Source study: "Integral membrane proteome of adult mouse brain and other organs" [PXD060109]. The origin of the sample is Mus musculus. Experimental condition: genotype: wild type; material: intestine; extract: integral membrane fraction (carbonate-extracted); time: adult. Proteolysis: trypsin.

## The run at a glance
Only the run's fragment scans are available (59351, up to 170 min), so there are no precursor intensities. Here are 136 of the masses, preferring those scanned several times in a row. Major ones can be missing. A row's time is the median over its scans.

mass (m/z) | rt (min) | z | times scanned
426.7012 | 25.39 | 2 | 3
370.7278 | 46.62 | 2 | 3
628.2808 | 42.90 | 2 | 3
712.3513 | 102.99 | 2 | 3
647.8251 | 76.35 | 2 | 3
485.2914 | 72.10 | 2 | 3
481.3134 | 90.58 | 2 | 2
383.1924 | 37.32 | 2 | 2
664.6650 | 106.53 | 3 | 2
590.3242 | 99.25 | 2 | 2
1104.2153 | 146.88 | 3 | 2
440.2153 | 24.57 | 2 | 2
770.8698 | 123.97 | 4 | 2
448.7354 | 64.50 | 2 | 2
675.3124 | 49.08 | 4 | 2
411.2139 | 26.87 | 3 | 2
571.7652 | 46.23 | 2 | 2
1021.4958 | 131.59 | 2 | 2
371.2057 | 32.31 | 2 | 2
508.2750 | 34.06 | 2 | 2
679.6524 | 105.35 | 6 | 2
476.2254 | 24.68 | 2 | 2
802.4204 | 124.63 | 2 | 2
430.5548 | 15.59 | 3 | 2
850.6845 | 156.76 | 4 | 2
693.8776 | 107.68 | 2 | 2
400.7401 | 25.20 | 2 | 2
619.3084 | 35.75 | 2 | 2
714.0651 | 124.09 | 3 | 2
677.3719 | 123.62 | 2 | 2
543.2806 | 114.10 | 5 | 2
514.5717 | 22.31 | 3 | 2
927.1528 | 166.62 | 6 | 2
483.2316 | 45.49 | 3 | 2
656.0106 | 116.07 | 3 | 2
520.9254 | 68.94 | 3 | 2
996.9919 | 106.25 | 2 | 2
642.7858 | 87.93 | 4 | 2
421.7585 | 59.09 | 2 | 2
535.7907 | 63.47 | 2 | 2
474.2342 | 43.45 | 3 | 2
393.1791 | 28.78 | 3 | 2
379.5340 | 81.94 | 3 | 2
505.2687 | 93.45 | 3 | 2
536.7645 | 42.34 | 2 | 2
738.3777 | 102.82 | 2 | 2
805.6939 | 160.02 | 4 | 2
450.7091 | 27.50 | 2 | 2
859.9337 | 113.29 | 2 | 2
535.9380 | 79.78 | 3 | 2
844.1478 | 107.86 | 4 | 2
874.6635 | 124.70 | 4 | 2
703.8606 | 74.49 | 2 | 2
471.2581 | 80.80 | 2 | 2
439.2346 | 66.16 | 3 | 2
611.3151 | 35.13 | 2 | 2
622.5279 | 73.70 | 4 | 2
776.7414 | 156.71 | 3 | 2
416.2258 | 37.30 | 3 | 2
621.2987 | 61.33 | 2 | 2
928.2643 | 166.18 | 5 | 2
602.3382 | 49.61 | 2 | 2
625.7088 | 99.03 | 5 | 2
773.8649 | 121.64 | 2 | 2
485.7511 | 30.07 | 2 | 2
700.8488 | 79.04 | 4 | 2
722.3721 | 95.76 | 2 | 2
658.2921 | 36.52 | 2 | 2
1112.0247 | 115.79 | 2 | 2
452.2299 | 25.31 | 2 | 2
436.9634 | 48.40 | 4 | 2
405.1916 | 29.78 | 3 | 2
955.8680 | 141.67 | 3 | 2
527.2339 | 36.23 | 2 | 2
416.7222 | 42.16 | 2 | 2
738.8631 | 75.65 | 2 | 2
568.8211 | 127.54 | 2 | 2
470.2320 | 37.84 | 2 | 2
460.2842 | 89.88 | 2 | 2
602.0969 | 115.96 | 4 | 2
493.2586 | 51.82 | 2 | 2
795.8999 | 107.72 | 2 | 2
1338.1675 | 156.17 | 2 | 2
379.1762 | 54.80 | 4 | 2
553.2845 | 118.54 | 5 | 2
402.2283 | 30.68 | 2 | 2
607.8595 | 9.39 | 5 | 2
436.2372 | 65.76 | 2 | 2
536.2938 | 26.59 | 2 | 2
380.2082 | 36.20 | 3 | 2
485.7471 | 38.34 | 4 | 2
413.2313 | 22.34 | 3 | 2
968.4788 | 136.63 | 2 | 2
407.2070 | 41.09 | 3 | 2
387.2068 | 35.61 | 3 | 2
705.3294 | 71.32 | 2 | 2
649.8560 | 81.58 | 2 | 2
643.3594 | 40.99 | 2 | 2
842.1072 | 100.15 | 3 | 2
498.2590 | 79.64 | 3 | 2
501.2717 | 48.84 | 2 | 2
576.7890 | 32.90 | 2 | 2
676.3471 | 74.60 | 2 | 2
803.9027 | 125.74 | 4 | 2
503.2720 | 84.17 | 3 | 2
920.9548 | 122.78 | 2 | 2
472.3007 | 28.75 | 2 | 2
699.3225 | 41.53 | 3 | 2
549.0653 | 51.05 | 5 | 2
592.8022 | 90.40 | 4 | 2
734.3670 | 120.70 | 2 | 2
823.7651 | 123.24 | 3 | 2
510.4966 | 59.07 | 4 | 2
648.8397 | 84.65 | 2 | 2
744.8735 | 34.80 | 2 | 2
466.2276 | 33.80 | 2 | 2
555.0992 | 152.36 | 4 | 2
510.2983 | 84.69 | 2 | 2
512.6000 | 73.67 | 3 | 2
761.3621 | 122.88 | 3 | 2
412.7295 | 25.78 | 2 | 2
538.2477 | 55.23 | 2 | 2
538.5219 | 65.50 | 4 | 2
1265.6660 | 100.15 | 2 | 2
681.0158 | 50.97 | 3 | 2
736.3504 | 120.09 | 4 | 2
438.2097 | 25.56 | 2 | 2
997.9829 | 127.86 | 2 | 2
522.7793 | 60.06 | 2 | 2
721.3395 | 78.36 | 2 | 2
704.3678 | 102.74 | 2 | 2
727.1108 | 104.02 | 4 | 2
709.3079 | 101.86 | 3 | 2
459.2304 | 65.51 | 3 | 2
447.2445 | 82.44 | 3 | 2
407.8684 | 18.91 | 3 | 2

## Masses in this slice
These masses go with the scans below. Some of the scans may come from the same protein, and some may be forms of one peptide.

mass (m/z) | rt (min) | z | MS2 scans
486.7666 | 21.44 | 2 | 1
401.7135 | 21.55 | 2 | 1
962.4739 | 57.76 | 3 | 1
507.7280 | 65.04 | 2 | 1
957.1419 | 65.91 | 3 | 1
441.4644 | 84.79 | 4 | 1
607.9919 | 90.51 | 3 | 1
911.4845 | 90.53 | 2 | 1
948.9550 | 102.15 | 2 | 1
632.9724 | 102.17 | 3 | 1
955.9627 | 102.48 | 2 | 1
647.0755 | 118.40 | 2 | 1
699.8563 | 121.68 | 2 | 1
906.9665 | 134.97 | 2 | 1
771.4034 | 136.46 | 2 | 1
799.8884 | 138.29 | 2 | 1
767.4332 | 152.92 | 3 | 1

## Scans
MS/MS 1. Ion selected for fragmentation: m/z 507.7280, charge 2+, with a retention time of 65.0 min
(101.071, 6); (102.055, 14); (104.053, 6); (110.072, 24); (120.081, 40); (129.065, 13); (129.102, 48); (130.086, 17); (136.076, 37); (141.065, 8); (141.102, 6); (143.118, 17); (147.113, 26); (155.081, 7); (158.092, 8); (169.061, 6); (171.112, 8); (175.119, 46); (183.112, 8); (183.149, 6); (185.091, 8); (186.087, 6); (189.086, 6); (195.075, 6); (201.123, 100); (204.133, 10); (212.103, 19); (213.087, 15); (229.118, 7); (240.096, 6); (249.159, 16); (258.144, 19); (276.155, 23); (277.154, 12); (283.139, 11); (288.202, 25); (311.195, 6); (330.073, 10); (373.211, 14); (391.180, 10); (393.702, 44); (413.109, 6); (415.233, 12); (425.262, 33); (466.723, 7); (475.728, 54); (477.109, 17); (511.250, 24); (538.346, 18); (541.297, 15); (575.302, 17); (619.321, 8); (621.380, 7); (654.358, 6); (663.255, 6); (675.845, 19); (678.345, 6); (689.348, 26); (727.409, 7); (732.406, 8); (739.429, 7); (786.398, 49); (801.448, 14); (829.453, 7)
Match: C(+39.99)GEM(+15.99)LHIR
Estimated confidence: moderate, 70%
Could also be: none in contention
From: Aquaporin-3 (Aqp3, Q8R2N1), if the peptide is right
Peak labels:
immonium E: 102.055
immonium M: 104.053
immonium H: 110.072
y1-NH3+: 158.092
y1+: 175.119
y2+: 288.202
b3+: 330.073
b4-CH4SO+: 413.109
y3+: 425.262
prec-CH4SO++: 475.728
b4+: 477.109
y4+: 538.346
y5-CH4SO+: 621.380
b6-CH4SO+: 663.255

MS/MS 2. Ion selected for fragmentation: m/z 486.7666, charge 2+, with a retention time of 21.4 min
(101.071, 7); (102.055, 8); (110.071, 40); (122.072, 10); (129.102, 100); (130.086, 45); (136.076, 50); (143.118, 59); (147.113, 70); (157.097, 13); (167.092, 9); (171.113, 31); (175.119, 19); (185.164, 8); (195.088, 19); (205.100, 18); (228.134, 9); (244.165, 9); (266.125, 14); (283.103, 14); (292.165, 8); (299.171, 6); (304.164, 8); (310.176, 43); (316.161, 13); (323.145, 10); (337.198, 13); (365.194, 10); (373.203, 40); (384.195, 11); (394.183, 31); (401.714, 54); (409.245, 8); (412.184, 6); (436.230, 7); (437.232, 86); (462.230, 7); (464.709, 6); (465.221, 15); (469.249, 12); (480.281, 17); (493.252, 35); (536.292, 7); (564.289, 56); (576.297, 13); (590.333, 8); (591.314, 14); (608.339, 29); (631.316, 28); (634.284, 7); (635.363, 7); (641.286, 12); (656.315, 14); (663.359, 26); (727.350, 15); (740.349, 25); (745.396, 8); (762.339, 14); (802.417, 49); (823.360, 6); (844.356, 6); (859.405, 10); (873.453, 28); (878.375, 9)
Match: VAGHQAVYK
Estimated confidence: very strong, 99%
Could also be: none in contention
From: Transmembrane protein 236 (Tmem236, A2ARJ3)
Peak labels:
immonium Q: 101.071
immonium H: 110.071
y1-H2O+: 129.102
y1-NH3+: 130.086
immonium Y: 136.076
a2+: 143.118
y1+: 147.113
internal GH-CO: 167.092
b2+: 171.113
internal GH: 195.088
b3+: 228.134
internal HQ: 266.125
y2-H2O+: 292.165
internal QAV: 299.171
y2+: 310.176
internal GHQ: 323.145
a4+: 337.198
b4+: 365.194
y6++: 373.203
internal AGHQ: 394.183
y7++: 401.714
y3+: 409.245
internal HQAV: 436.230
y8++: 437.232
y4+: 480.281
b5+: 493.252
a6+: 536.292
b6+: 564.289
y5-NH3+: 591.314
y5+: 608.339
a7+: 635.363
b7+: 663.359
y6+: 745.396
y7+: 802.417
y8+: 873.453

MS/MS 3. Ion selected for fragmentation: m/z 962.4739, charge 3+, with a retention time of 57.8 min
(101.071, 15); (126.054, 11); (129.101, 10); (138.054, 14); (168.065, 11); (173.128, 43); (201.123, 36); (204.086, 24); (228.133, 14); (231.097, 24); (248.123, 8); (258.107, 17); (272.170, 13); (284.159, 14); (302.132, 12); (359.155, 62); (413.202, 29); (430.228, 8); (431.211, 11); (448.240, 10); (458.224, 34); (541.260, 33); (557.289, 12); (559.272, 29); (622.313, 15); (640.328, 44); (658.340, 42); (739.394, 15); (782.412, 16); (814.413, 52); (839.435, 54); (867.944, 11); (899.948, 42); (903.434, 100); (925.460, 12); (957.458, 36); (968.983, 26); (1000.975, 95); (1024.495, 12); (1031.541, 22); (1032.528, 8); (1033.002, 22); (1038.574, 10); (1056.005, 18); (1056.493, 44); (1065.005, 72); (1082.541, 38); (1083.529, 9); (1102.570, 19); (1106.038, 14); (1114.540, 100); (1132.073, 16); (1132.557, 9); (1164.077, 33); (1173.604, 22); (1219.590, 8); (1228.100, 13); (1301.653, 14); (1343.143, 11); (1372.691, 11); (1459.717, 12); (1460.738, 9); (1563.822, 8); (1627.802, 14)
Match: TVTEQVVQSDGNPASAQAAKPTAM(+15.99)SQPR
Estimated confidence: very strong, 99%
Could also be: none in contention
From: Transmembrane protein 236 (Tmem236, A2ARJ3)
Peak labels:
immonium Q: 101.071
a2+: 173.128
b2+: 201.123
internal QV: 228.133
internal TE: 231.097
internal EQ: 258.107
y2+: 272.170
b3-H2O+: 284.159
internal TEQ: 359.155
b4-H2O+: 413.202
b4+: 431.211
internal VTEQ: 458.224
b5-H2O+: 541.260
b5+: 559.272
b6-H2O+: 640.328
b6+: 658.340
b7-H2O+: 739.394
y16-CH4SO++: 782.412
y16++: 814.413
y8-CH4SO+: 839.435
y18-CH4SO++: 867.944
y18++: 899.948
y8+: 903.434
y19-CH4SO++: 925.460
y19++: 957.458
y20++: 1000.975
y9+: 1031.541
y21-CH4SO++: 1033.002
y10-CH4SO+: 1038.574
y21-H2O++: 1056.005
y21-NH3++: 1056.493
y21++: 1065.005
b22-NH3++: 1082.541
y10+: 1102.570
y22-NH3++: 1106.038
y22++: 1114.540
y23-CH4SO++: 1132.073
y23++: 1164.077
y11+: 1173.604
y24-NH3++: 1219.590
y24++: 1228.100
y12+: 1301.653
y26++: 1343.143
y13+: 1372.691
y14+: 1459.717
y16-CH4SO+: 1563.822
y16+: 1627.802

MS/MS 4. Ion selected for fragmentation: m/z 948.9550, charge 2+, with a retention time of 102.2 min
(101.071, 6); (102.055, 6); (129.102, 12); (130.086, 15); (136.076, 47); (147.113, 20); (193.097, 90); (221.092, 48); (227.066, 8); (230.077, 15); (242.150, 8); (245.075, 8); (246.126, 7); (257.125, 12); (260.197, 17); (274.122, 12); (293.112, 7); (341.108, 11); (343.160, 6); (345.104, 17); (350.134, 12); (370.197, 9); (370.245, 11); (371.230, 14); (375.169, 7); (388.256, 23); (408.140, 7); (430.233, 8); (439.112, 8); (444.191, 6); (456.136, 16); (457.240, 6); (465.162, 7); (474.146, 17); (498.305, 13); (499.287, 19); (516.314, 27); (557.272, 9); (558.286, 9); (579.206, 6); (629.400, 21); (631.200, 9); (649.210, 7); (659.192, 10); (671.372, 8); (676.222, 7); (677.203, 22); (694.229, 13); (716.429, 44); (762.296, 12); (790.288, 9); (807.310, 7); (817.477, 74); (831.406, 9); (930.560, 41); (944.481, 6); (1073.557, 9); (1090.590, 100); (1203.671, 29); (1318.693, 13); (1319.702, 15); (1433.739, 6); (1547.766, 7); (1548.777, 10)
Match: GYEDNDIC(+57.02)ITSLQQIK
Estimated confidence: very strong, 99%
Could also be: none in contention
From: Transmembrane protein 236 (Tmem236, A2ARJ3)
Peak labels:
immonium Q: 101.071
immonium E: 102.055
y1-H2O+: 129.102
y1-NH3+: 130.086
immonium Y: 136.076
y1+: 147.113
a2+: 193.097
b2+: 221.092
internal ED-H2O: 227.066
internal DN: 230.077
internal LQ: 242.150
internal ED: 245.075
internal IC(+57.02)-CO: 246.126
internal QQ: 257.125
y2+: 260.197
internal IC(+57.02): 274.122
internal YE: 293.112
internal NDI: 343.160
internal DND: 345.104
b3+: 350.134
y3-H2O+: 370.245
y3-NH3+: 371.230
internal C(+57.02)IT: 375.169
y3+: 388.256
internal YED: 408.140
internal TSLQ: 430.233
internal SLQQ: 457.240
b4+: 465.162
internal EDND: 474.146
y4-H2O+: 498.305
y4-NH3+: 499.287
y4+: 516.314
b5+: 579.206
y5+: 629.400
b6-H2O+: 676.222
b6-NH3+: 677.203
b6+: 694.229
y6+: 716.429
b7-NH3+: 790.288
b7+: 807.310
y7+: 817.477
y8+: 930.560
y9-NH3+: 1073.557
y9+: 1090.590
y10+: 1203.671
y11+: 1318.693
y11+ M+1: 1319.702
y13+: 1547.766
y13+ M+1: 1548.777

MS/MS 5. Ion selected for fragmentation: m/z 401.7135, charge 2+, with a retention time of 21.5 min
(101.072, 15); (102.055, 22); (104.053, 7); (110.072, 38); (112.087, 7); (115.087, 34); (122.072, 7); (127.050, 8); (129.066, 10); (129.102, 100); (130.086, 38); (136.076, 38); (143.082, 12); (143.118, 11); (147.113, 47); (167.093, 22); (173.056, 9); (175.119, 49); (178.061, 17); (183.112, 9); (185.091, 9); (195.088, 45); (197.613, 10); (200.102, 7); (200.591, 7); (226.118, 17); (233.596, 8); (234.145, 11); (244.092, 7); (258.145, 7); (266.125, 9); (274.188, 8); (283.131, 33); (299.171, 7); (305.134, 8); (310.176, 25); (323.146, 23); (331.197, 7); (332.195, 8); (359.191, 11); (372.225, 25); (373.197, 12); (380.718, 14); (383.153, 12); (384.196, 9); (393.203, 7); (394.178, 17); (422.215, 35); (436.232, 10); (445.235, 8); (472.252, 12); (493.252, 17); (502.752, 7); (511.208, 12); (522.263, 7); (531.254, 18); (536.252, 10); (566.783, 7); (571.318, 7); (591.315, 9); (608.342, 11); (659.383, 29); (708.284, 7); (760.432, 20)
Relative to scan 2, the neutral mass is about 170.11 Da lighter. Shared peaks include that scan's y1+, y2+ and y5+. Shifted by that mass: scan 2's b4+ to 195.088 (b2+ here), b5+ to 323.146 (b3+ here), b7+ to 493.252 (b5+ here).
Match: GHQAVYK
Estimated confidence: very strong, 99%
Could also be: none in contention
From: Transmembrane protein 236 (Tmem236, A2ARJ3)
Peak labels:
immonium Q: 101.072
immonium H: 110.072
y1-H2O+: 129.102
y1-NH3+: 130.086
immonium Y: 136.076
y1+: 147.113
a2+: 167.093
b2+: 195.088
internal QAV: 299.171
b3-H2O+: 305.134
y2+: 310.176
b3+: 323.146
prec-NH3++: 393.203
internal HQAV: 436.232
b5+: 493.252
y5-NH3+: 591.315
y5+: 608.342

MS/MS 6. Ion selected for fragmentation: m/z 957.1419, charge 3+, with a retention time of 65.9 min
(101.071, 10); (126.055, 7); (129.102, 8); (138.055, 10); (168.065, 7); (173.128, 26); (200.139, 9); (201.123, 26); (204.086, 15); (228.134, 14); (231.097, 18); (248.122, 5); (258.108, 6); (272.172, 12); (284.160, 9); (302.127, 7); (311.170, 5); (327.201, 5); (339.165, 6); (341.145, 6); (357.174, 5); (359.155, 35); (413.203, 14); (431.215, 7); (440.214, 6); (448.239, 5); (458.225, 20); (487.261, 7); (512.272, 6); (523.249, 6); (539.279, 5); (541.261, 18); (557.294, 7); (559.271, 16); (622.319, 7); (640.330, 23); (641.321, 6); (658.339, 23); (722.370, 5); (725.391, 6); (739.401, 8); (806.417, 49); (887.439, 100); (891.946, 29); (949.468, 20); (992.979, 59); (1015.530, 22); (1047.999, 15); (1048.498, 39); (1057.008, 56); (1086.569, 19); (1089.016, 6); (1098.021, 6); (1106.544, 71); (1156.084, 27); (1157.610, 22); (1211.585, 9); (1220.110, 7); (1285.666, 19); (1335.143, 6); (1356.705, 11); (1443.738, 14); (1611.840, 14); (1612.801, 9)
Compared with scan 3, the neutral mass is about 16.00 Da lighter. The peaks in common include scan 3's b2+, b4+, b5+, b6+ and y2+. Shifted by that mass: scan 3's y8+ to 887.439, y9+ to 1015.530, y10+ to 1086.569, y11+ to 1157.610, y12+ to 1285.666.
Match: TVTEQVVQSDGNPASAQAAKPTAMSQPR
Estimated confidence: very strong, 99%
Could also be: none in contention
From: Transmembrane protein 236 (Tmem236, A2ARJ3)
Peak labels:
immonium Q: 101.071
a2+: 173.128
internal AK: 200.139
b2+: 201.123
internal QV: 228.134
internal TE: 231.097
internal EQ: 258.108
y2+: 272.172
b3-H2O+: 284.160
internal QVV: 327.201
internal EQV-H2O: 339.165
internal TEQ-H2O: 341.145
internal EQV: 357.174
internal TEQ: 359.155
b4-H2O+: 413.203
b4+: 431.215
internal VTEQ: 458.225
y4+: 487.261
b5-H2O+: 541.261
b5+: 559.271
b6-H2O+: 640.330
b6-NH3+: 641.321
b6+: 658.339
y14++: 722.370
b7-H2O+: 739.401
y16++: 806.417
y8+: 887.439
y18++: 891.946
y19++: 949.468
y20++: 992.979
y9+: 1015.530
y21-H2O++: 1047.999
y21-NH3++: 1048.498
y21++: 1057.008
y10+: 1086.569
y22-NH3++: 1098.021
y22++: 1106.544
y23++: 1156.084
y11+: 1157.610
y24-NH3++: 1211.585
y24++: 1220.110
y12+: 1285.666
y26++: 1335.143
y13+: 1356.705
y14+: 1443.738
y16+: 1611.840

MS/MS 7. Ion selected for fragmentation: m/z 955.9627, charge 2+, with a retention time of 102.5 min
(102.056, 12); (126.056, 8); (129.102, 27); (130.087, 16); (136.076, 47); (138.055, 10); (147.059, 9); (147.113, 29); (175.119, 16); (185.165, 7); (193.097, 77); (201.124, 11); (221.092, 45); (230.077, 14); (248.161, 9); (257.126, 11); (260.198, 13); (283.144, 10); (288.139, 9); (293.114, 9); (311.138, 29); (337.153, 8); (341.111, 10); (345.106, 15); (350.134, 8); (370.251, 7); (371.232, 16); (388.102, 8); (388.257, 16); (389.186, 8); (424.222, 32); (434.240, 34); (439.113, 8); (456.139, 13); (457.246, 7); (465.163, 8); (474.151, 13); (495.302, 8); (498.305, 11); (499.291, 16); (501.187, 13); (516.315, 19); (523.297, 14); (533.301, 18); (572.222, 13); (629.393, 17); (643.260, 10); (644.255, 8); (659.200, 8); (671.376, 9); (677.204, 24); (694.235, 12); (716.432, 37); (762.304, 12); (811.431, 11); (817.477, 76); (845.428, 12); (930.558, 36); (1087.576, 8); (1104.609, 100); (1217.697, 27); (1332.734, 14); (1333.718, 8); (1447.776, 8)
Relative to scan 4, this peptide measures about 14.02 Da heavier. Recurring here: scan 4's y1+, y2+, y3+, y4+, y5+, y6+, y7+ and y8+. Shifted by that mass: that scan's y9+ to 1104.609, y10+ to 1217.697, y11+ to 1332.734.
Match: GYEDNDIC(+71.04)ITSLQQIK
Estimated confidence: strong, 90%
Could also be: none in contention
From: Transmembrane protein 236 (Tmem236, A2ARJ3)
Peak labels:
immonium E: 102.056
y1-H2O+: 129.102
y1-NH3+: 130.087
immonium Y: 136.076
y1+: 147.113
a2+: 193.097
internal SL: 201.124
b2+: 221.092
internal DN: 230.077
internal QQ: 257.126
y2+: 260.198
internal IC(+71.04): 288.139
internal YE: 293.114
internal DND: 345.106
b3+: 350.134
y3-NH3+: 371.232
y3+: 388.257
internal C(+71.04)IT: 389.186
b4+: 465.163
internal EDND: 474.151
y4-H2O+: 498.305
y4-NH3+: 499.291
y4+: 516.315
y5+: 629.393
b6-NH3+: 677.204
b6+: 694.235
y6+: 716.432
y7+: 817.477
y8+: 930.558
y9-NH3+: 1087.576
y9+: 1104.609
y10+: 1217.697
y11+: 1332.734

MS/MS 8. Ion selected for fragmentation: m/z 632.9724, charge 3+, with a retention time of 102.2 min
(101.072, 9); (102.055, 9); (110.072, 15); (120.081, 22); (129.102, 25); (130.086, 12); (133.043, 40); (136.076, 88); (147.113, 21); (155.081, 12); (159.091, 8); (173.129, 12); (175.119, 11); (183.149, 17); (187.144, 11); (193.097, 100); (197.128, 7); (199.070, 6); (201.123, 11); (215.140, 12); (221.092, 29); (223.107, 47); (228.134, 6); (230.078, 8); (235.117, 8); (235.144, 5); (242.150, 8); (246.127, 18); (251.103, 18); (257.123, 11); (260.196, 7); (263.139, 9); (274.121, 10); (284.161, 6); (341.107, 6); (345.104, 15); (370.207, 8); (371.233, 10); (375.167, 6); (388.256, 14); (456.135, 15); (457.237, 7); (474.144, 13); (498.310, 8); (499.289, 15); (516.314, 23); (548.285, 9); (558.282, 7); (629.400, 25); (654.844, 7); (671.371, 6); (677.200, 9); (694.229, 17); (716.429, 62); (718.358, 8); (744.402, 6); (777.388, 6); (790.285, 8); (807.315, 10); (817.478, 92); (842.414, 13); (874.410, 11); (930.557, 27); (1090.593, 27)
The same neutral mass as scan 4, in a different charge state and at about the same time. Shared peaks include that scan's y2+, y3+, y4+, y5+, y6+, y7+, y8+ and y9+.
Match: GYEDNDIC(+57.02)ITSLQQIK
Estimated confidence: very strong, 99%
Could also be: none in contention
From: Transmembrane protein 236 (Tmem236, A2ARJ3)
Peak labels:
immonium Q: 101.072
immonium E: 102.055
y1-H2O+: 129.102
y1-NH3+: 130.086
immonium C(cam): 133.043
immonium Y: 136.076
y1+: 147.113
internal SL-CO: 173.129
internal IT-CO: 187.144
a2+: 193.097
internal IT-H2O: 197.128
internal SL: 201.123
internal IT: 215.140
b2+: 221.092
internal DN: 230.078
internal LQ: 242.150
internal IC(+57.02)-CO: 246.127
internal QQ: 257.123
y2+: 260.196
internal IC(+57.02): 274.121
internal DND: 345.104
internal LQQ: 370.207
y3-NH3+: 371.233
internal C(+57.02)IT: 375.167
y3+: 388.256
internal SLQQ: 457.237
internal EDND: 474.144
y4-NH3+: 499.289
y4+: 516.314
y5+: 629.400
b6-NH3+: 677.200
b6+: 694.229
y6+: 716.429
b7-NH3+: 790.285
b7+: 807.315
y7+: 817.478
y8+: 930.557
y9+: 1090.593

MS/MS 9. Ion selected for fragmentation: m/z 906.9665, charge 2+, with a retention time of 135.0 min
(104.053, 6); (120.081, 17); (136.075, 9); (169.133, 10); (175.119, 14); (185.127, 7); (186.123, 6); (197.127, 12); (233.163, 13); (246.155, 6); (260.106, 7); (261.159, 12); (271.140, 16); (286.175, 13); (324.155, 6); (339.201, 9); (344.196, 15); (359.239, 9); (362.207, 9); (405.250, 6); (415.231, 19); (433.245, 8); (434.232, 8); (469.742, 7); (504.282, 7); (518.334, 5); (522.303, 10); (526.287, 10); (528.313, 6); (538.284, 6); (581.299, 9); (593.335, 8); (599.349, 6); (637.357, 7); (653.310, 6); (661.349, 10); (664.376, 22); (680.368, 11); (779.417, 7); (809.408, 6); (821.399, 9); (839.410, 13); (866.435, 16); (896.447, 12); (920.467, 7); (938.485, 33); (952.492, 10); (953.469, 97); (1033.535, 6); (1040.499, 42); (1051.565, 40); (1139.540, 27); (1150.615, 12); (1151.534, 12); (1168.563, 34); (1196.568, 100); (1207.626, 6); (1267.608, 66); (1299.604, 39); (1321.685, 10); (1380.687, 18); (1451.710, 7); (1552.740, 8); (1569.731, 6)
Match: LFTALAGWGSEVFTTGR
Estimated confidence: very strong, 99%
Could also be: none in contention
From: Aquaporin-3 (Aqp3, Q8R2N1)
Peak labels:
immonium F: 120.081
y1+: 175.119
internal AL: 185.127
a2+: 233.163
b2+: 261.159
internal TAL: 286.175
b3-H2O+: 344.196
b3+: 362.207
a4+: 405.250
b4-H2O+: 415.231
b4+: 433.245
y4+: 434.232
b5-H2O+: 528.313
y5+: 581.299
b6-H2O+: 599.349
y6+: 680.368
y7+: 809.408
y8+: 896.447
y9+: 953.469
y10+: 1139.540
y11+: 1196.568
y12+: 1267.608
y13+: 1380.687
y14+: 1451.710
Likely co-fragmented peptide: VPPETIDSVIVGNVMQSSSDAAYLAR, 3+, precursor 907.12. Ions: b2+ 197.127, y2+ 246.155, y3+ 359.239, y4+ 522.303, y5+ 593.335, b6+ 637.357, y6+ 664.376, b8+ 839.410, y8+ 866.435, b9+ 938.485, y10+ 1040.499, b10+ 1051.565, y11+ 1168.563, y12+ 1299.604, y15+ 1569.731

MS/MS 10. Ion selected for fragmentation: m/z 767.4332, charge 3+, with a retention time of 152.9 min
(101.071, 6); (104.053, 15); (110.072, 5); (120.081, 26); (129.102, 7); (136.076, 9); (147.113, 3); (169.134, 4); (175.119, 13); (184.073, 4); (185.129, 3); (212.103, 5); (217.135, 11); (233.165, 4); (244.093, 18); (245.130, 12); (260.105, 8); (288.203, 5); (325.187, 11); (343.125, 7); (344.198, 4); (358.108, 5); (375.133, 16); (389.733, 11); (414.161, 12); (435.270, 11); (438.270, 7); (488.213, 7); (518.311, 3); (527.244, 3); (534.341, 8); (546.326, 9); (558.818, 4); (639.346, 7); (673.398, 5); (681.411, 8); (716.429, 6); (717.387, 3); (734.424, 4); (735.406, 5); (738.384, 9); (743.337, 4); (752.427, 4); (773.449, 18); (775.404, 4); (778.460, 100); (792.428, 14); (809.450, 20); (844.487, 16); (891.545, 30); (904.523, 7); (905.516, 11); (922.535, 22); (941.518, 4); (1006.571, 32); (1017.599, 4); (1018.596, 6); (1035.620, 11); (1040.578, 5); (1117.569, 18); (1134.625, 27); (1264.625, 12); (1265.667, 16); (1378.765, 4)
Match: NPLLNSLGILMQDLPFVFLR
Estimated confidence: very strong, 99%
Could also be: none in contention
From: Transmembrane protein 236 (Tmem236, A2ARJ3)
Peak labels:
immonium Q: 101.071
immonium M: 104.053
immonium F: 120.081
y1+: 175.119
b2+: 212.103
internal LM-CO: 217.135
internal QD: 244.093
internal LM: 245.130
internal MQ: 260.105
y2+: 288.203
b3+: 325.187
internal PFV: 344.198
internal MQD: 375.133
y6++: 389.733
y3+: 435.270
b4+: 438.270
y4+: 534.341
y9-H2O++: 558.818
b6+: 639.346
y5+: 681.411
b7-H2O+: 734.424
b7-NH3+: 735.406
b7+: 752.427
y6+: 778.460
b8-NH3+: 792.428
b8+: 809.450
y7+: 891.545
b9-H2O+: 904.523
b9-NH3+: 905.516
b9+: 922.535
y8+: 1006.571
b10-H2O+: 1017.599
b10-NH3+: 1018.596
b10+: 1035.620
y9+: 1134.625
y10+: 1265.667
y11+: 1378.765

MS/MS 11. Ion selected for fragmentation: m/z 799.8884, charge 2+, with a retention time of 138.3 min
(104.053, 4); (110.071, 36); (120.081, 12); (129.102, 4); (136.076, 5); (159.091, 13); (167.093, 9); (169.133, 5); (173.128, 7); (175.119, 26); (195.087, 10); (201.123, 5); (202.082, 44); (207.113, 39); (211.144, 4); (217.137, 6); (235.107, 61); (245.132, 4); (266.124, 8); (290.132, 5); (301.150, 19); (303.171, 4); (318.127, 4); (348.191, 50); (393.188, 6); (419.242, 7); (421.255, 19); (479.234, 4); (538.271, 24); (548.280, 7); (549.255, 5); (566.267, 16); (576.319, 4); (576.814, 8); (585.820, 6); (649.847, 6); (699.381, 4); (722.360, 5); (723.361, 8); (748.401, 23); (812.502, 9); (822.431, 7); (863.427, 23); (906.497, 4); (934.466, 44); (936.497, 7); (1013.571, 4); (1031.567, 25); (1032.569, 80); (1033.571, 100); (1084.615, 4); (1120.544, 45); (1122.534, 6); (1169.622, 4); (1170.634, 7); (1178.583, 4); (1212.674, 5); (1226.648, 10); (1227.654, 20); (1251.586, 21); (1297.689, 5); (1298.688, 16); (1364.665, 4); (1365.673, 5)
Match: SFLMWADTVEMLR
Estimated confidence: very strong, 99%
Could also be: none in contention
From: Transmembrane protein 236 (Tmem236, A2ARJ3)
Peak labels:
immonium M: 104.053
immonium F: 120.081
immonium W: 159.091
y1+: 175.119
a2+: 207.113
b2+: 235.107
b3+: 348.191
y3+: 419.242
b4+: 479.234
y6+: 748.401
y7+: 863.427
y8+: 934.466
y9+: 1120.544
y10+: 1251.586
y11+: 1364.665
y11+ M+1: 1365.673

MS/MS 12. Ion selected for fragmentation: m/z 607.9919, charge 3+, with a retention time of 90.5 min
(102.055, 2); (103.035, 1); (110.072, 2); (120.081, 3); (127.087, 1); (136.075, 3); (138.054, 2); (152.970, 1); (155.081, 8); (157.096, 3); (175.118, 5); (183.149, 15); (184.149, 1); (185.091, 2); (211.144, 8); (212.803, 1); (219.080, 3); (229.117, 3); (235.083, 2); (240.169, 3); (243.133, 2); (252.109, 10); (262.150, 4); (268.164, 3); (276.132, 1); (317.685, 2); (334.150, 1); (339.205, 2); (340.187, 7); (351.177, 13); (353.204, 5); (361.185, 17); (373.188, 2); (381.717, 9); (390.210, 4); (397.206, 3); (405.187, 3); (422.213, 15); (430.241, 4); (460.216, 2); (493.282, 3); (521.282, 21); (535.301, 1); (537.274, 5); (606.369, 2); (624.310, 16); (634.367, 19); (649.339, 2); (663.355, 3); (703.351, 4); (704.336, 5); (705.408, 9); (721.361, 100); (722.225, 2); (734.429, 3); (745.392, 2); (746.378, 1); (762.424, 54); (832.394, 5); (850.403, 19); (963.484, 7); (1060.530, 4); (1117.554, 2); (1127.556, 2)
Match: NHVAVLAGPLEPSFQSR
Estimated confidence: very strong, 99%
Could also be: none in contention
From: Transmembrane protein 236 (Tmem236, A2ARJ3)
Peak labels:
immonium E: 102.055
immonium H: 110.072
immonium F: 120.081
internal GP-CO: 127.087
internal GP: 155.081
internal PS-CO: 157.096
y1+: 175.118
internal PL-CO: 183.149
internal PS: 185.091
internal PL: 211.144
b2-NH3+: 235.083
internal LE: 243.133
b2+: 252.109
y2+: 262.150
internal GPL: 268.164
internal FQ: 276.132
b6++: 317.685
b3-NH3+: 334.150
internal LAGP: 339.205
internal PLE: 340.187
b3+: 351.177
b7++: 353.204
y6++: 361.185
y3-NH3+: 373.188
b8++: 381.717
y3+: 390.210
internal GPLE: 397.206
b4-NH3+: 405.187
b4+: 422.213
b9++: 430.241
internal PSFQ: 460.216
b5+: 521.282
y4+: 537.274
a6+: 606.369
y5+: 624.310
b6+: 634.367
y6-H2O+: 703.351
y6-NH3+: 704.336
b7+: 705.408
y6+: 721.361
a8+: 734.429
b8-NH3+: 745.392
b8+: 762.424
y7-H2O+: 832.394
y7+: 850.403
y8+: 963.484
y9+: 1060.530
y10+: 1117.554

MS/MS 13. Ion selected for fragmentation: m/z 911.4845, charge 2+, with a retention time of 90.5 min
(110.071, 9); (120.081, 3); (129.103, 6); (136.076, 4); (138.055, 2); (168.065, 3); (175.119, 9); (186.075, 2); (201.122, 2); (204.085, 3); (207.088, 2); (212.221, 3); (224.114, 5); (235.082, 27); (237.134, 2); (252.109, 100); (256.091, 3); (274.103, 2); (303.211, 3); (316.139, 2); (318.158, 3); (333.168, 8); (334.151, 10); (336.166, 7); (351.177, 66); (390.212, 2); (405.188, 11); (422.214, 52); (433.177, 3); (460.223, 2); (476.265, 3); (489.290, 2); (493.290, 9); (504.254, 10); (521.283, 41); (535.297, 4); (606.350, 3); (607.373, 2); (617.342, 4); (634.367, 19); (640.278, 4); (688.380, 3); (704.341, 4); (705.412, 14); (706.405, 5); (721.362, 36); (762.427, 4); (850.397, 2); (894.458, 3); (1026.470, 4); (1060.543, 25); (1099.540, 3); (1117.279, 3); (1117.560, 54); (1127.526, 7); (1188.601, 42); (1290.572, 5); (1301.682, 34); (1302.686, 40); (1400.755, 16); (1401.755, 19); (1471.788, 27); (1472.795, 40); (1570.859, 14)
The same neutral mass as scan 12, at another charge and at about the same time. The peaks in common include that scan's b6+, b8+, y1+, y3+, y6+, y7+, y9+ and y10+.
Match: NHVAVLAGPLEPSFQSR
Estimated confidence: very strong, 99%
Could also be: none in contention
From: Transmembrane protein 236 (Tmem236, A2ARJ3)
Peak labels:
immonium H: 110.071
immonium F: 120.081
y1+: 175.119
a2+: 224.114
b2-NH3+: 235.082
internal HV: 237.134
b2+: 252.109
b3-H2O+: 333.168
b3-NH3+: 334.151
b3+: 351.177
y3+: 390.212
b4-NH3+: 405.188
b4+: 422.214
a5+: 493.290
b5-NH3+: 504.254
b5+: 521.283
b6-NH3+: 617.342
b6+: 634.367
b7-NH3+: 688.380
y6-NH3+: 704.341
y6+: 721.362
b8+: 762.427
y7+: 850.397
y9+: 1060.543
y10+: 1117.560
y11+: 1188.601
y12+: 1301.682
y12+ M+1: 1302.686
y13+: 1400.755
y13+ M+1: 1401.755
y14+: 1471.788
y14+ M+1: 1472.795
y15+: 1570.859

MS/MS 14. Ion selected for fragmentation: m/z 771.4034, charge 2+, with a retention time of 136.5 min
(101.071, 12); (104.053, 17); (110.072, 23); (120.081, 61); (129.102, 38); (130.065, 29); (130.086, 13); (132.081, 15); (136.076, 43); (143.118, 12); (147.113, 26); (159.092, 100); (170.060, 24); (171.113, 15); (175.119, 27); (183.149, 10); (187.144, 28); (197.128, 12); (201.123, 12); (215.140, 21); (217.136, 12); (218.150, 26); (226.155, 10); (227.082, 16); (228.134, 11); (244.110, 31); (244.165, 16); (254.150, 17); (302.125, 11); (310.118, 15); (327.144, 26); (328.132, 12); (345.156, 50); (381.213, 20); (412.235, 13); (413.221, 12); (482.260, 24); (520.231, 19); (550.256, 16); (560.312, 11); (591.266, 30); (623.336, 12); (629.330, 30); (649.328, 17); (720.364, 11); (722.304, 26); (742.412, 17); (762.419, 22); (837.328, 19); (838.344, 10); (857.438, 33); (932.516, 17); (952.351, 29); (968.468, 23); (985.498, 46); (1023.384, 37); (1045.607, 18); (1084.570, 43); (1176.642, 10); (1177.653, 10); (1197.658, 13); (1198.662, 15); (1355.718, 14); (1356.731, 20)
Match: WGTLVQDIFTYAK
Estimated confidence: very strong, 99%
Could also be: none in contention
From: Y+L amino acid transporter 1 (Slc7a7, Q9Z1K8)
Peak labels:
immonium Q: 101.071
immonium F: 120.081
y1-H2O+: 129.102
y1-NH3+: 130.086
immonium Y: 136.076
y1+: 147.113
immonium W: 159.092
internal TL-CO: 187.144
internal TL-H2O: 197.128
y2-NH3+: 201.123
internal TL: 215.140
y2+: 218.150
internal VQ: 228.134
b2+: 244.110
b3-H2O+: 327.144
b3+: 345.156
y3+: 381.213
y4+: 482.260
y5+: 629.330
y6+: 742.412
y7+: 857.438
y8-NH3+: 968.468
y8+: 985.498
y9+: 1084.570
y10+: 1197.658
y10+ M+1: 1198.662
y12+: 1355.718
y12+ M+1: 1356.731

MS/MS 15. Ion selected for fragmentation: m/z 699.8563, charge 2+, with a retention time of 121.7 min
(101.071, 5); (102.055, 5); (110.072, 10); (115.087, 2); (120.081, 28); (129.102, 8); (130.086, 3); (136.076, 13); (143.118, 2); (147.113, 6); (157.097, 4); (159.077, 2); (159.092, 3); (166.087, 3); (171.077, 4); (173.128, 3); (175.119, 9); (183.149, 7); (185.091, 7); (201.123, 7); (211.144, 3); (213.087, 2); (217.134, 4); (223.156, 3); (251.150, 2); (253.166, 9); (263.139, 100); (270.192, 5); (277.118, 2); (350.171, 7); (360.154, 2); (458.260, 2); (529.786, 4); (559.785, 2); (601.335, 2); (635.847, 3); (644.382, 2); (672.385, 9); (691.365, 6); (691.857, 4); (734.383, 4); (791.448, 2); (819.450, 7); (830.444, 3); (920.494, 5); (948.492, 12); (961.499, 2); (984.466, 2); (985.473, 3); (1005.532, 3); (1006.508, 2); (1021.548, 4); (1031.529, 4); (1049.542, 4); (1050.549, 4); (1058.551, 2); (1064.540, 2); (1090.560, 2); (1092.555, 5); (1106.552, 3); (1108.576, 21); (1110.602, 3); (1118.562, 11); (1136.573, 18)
Match: LRPFSAFETSPF
Estimated confidence: very strong, 99%
Could also be: none in contention
From: Transmembrane protein 236 (Tmem236, A2ARJ3)
Peak labels:
immonium E: 102.055
immonium F: 120.081
internal SP-CO: 157.097
internal SA: 159.077
y1+: 166.087
internal SP: 185.091
b2-NH3+: 253.166
y2+: 263.139
b2+: 270.192
internal FE: 277.118
y3+: 350.171
b10-H2O++: 559.785
b6+: 672.385
b7+: 819.450
a8+: 920.494
b8+: 948.492
a9+: 1021.548
b9-H2O+: 1031.529
b9+: 1049.542
b9+ M+1: 1050.549
a10+: 1108.576
b10-H2O+: 1118.562
b10+: 1136.573

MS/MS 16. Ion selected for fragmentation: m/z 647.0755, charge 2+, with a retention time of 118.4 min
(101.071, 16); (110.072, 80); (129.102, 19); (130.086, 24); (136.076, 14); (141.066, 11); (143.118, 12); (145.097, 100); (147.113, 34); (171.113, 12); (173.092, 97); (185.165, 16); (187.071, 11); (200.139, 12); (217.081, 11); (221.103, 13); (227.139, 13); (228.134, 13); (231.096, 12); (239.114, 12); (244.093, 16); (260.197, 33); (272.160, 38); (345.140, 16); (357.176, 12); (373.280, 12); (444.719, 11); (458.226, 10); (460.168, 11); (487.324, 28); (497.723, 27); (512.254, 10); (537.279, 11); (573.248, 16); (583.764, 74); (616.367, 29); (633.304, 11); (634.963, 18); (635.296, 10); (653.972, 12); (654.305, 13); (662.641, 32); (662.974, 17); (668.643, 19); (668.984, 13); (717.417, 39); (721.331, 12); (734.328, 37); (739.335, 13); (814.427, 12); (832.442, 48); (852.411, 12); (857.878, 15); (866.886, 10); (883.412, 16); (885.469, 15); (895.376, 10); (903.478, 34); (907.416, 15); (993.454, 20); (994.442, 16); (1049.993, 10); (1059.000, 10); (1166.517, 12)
Match: unassigned
Several fragments fit a peptide of similar m/z: TAVIDHHNYDVSDLGQHTLIVADTENLLK, 5+, precursor 647.13. Ions: y1+ 147.113, b2+ 173.092, y2+ 260.197, b3+ 272.160, y3+ 373.280, y4+ 487.324, y5+ 616.367, y6+ 717.417, y7+ 832.442, y8+ 903.478, b10+ 1166.517

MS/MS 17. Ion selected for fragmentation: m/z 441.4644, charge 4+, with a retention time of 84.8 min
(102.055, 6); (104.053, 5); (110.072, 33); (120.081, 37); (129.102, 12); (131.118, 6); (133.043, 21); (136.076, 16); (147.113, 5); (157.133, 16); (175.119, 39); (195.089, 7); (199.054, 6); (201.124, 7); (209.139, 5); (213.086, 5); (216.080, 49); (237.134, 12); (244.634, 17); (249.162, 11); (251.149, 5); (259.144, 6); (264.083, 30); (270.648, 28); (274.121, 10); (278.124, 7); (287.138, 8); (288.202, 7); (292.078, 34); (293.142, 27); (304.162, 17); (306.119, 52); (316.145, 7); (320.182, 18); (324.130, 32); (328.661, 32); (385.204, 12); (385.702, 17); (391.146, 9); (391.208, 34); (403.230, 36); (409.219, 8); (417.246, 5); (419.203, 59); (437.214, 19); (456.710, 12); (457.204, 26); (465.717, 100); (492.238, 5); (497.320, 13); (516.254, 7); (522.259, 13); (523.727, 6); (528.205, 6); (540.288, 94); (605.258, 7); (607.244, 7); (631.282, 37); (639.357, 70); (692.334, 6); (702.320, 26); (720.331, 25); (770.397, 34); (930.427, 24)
Match: EGHLPDAIC(+57.02)MVHVER
Estimated confidence: very strong, 99%
Could also be: none in contention
From: Y+L amino acid transporter 1 (Slc7a7, Q9Z1K8)
Peak labels:
a1+: 102.055
immonium M: 104.053
immonium H: 110.072
immonium C(cam): 133.043
y1+: 175.119
internal GH: 195.089
internal VH-CO: 209.139
internal PD: 213.086
internal VH: 237.134
internal HL: 251.149
internal C(+57.02)M-CO: 264.083
y4++: 270.648
internal IC(+57.02): 274.121
y2-NH3+: 287.138
internal C(+57.02)M: 292.078
y2+: 304.162
b3-H2O+: 306.119
b6-H2O++: 316.145
y5++: 320.182
b3+: 324.130
y6++: 385.702
internal C(+57.02)MV: 391.146
y3+: 403.230
a4+: 409.219
b4-H2O+: 419.203
b4+: 437.214
y7-H2O++: 456.710
y7-NH3++: 457.204
y7++: 465.717
b5-H2O+: 516.254
y8++: 522.259
internal C(+57.02)MVH: 528.205
y4+: 540.288
b6-H2O+: 631.282
y5+: 639.357
a7+: 692.334
b7-H2O+: 702.320
b7+: 720.331
y6+: 770.397
y7+: 930.427

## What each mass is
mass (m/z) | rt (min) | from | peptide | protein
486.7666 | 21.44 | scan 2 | VAGHQAVYK | Tmem236
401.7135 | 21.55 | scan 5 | GHQAVYK | Tmem236
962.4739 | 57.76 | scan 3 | TVTEQVVQSDGNPASAQAAKPTAM(+15.99)SQPR | Tmem236
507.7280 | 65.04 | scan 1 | C(+39.99)GEM(+15.99)LHIR (uncertain) | Aqp3, if the peptide is right
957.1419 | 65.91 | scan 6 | TVTEQVVQSDGNPASAQAAKPTAMSQPR | Tmem236
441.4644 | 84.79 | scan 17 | EGHLPDAIC(+57.02)MVHVER | Slc7a7
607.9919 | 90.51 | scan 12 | NHVAVLAGPLEPSFQSR | Tmem236
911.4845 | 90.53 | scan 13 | NHVAVLAGPLEPSFQSR | Tmem236
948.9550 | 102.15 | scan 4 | GYEDNDIC(+57.02)ITSLQQIK | Tmem236
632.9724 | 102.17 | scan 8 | GYEDNDIC(+57.02)ITSLQQIK | Tmem236
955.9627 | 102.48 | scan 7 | GYEDNDIC(+71.04)ITSLQQIK | Tmem236
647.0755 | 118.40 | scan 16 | no label | -
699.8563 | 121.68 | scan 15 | LRPFSAFETSPF | Tmem236
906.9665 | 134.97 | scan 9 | LFTALAGWGSEVFTTGR | Aqp3
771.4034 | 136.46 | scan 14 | WGTLVQDIFTYAK | Slc7a7
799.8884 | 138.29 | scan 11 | SFLMWADTVEMLR | Tmem236
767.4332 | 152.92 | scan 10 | NPLLNSLGILMQDLPFVFLR | Tmem236

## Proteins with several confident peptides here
- Scans 2, 3, 4, 5, 6, 7, 8, 10, 11, 12, 13 and 15: 8 peptides of Transmembrane protein 236 (Tmem236, A2ARJ3). These scans cover residues 156-216, 234-255, 279-298 and 333-344 of its 344 residues.
- Scans 14 and 17: 2 peptides of Y+L amino acid transporter 1 (Slc7a7, Q9Z1K8). These scans cover residues 180-192 and 342-356 of its 510 residues.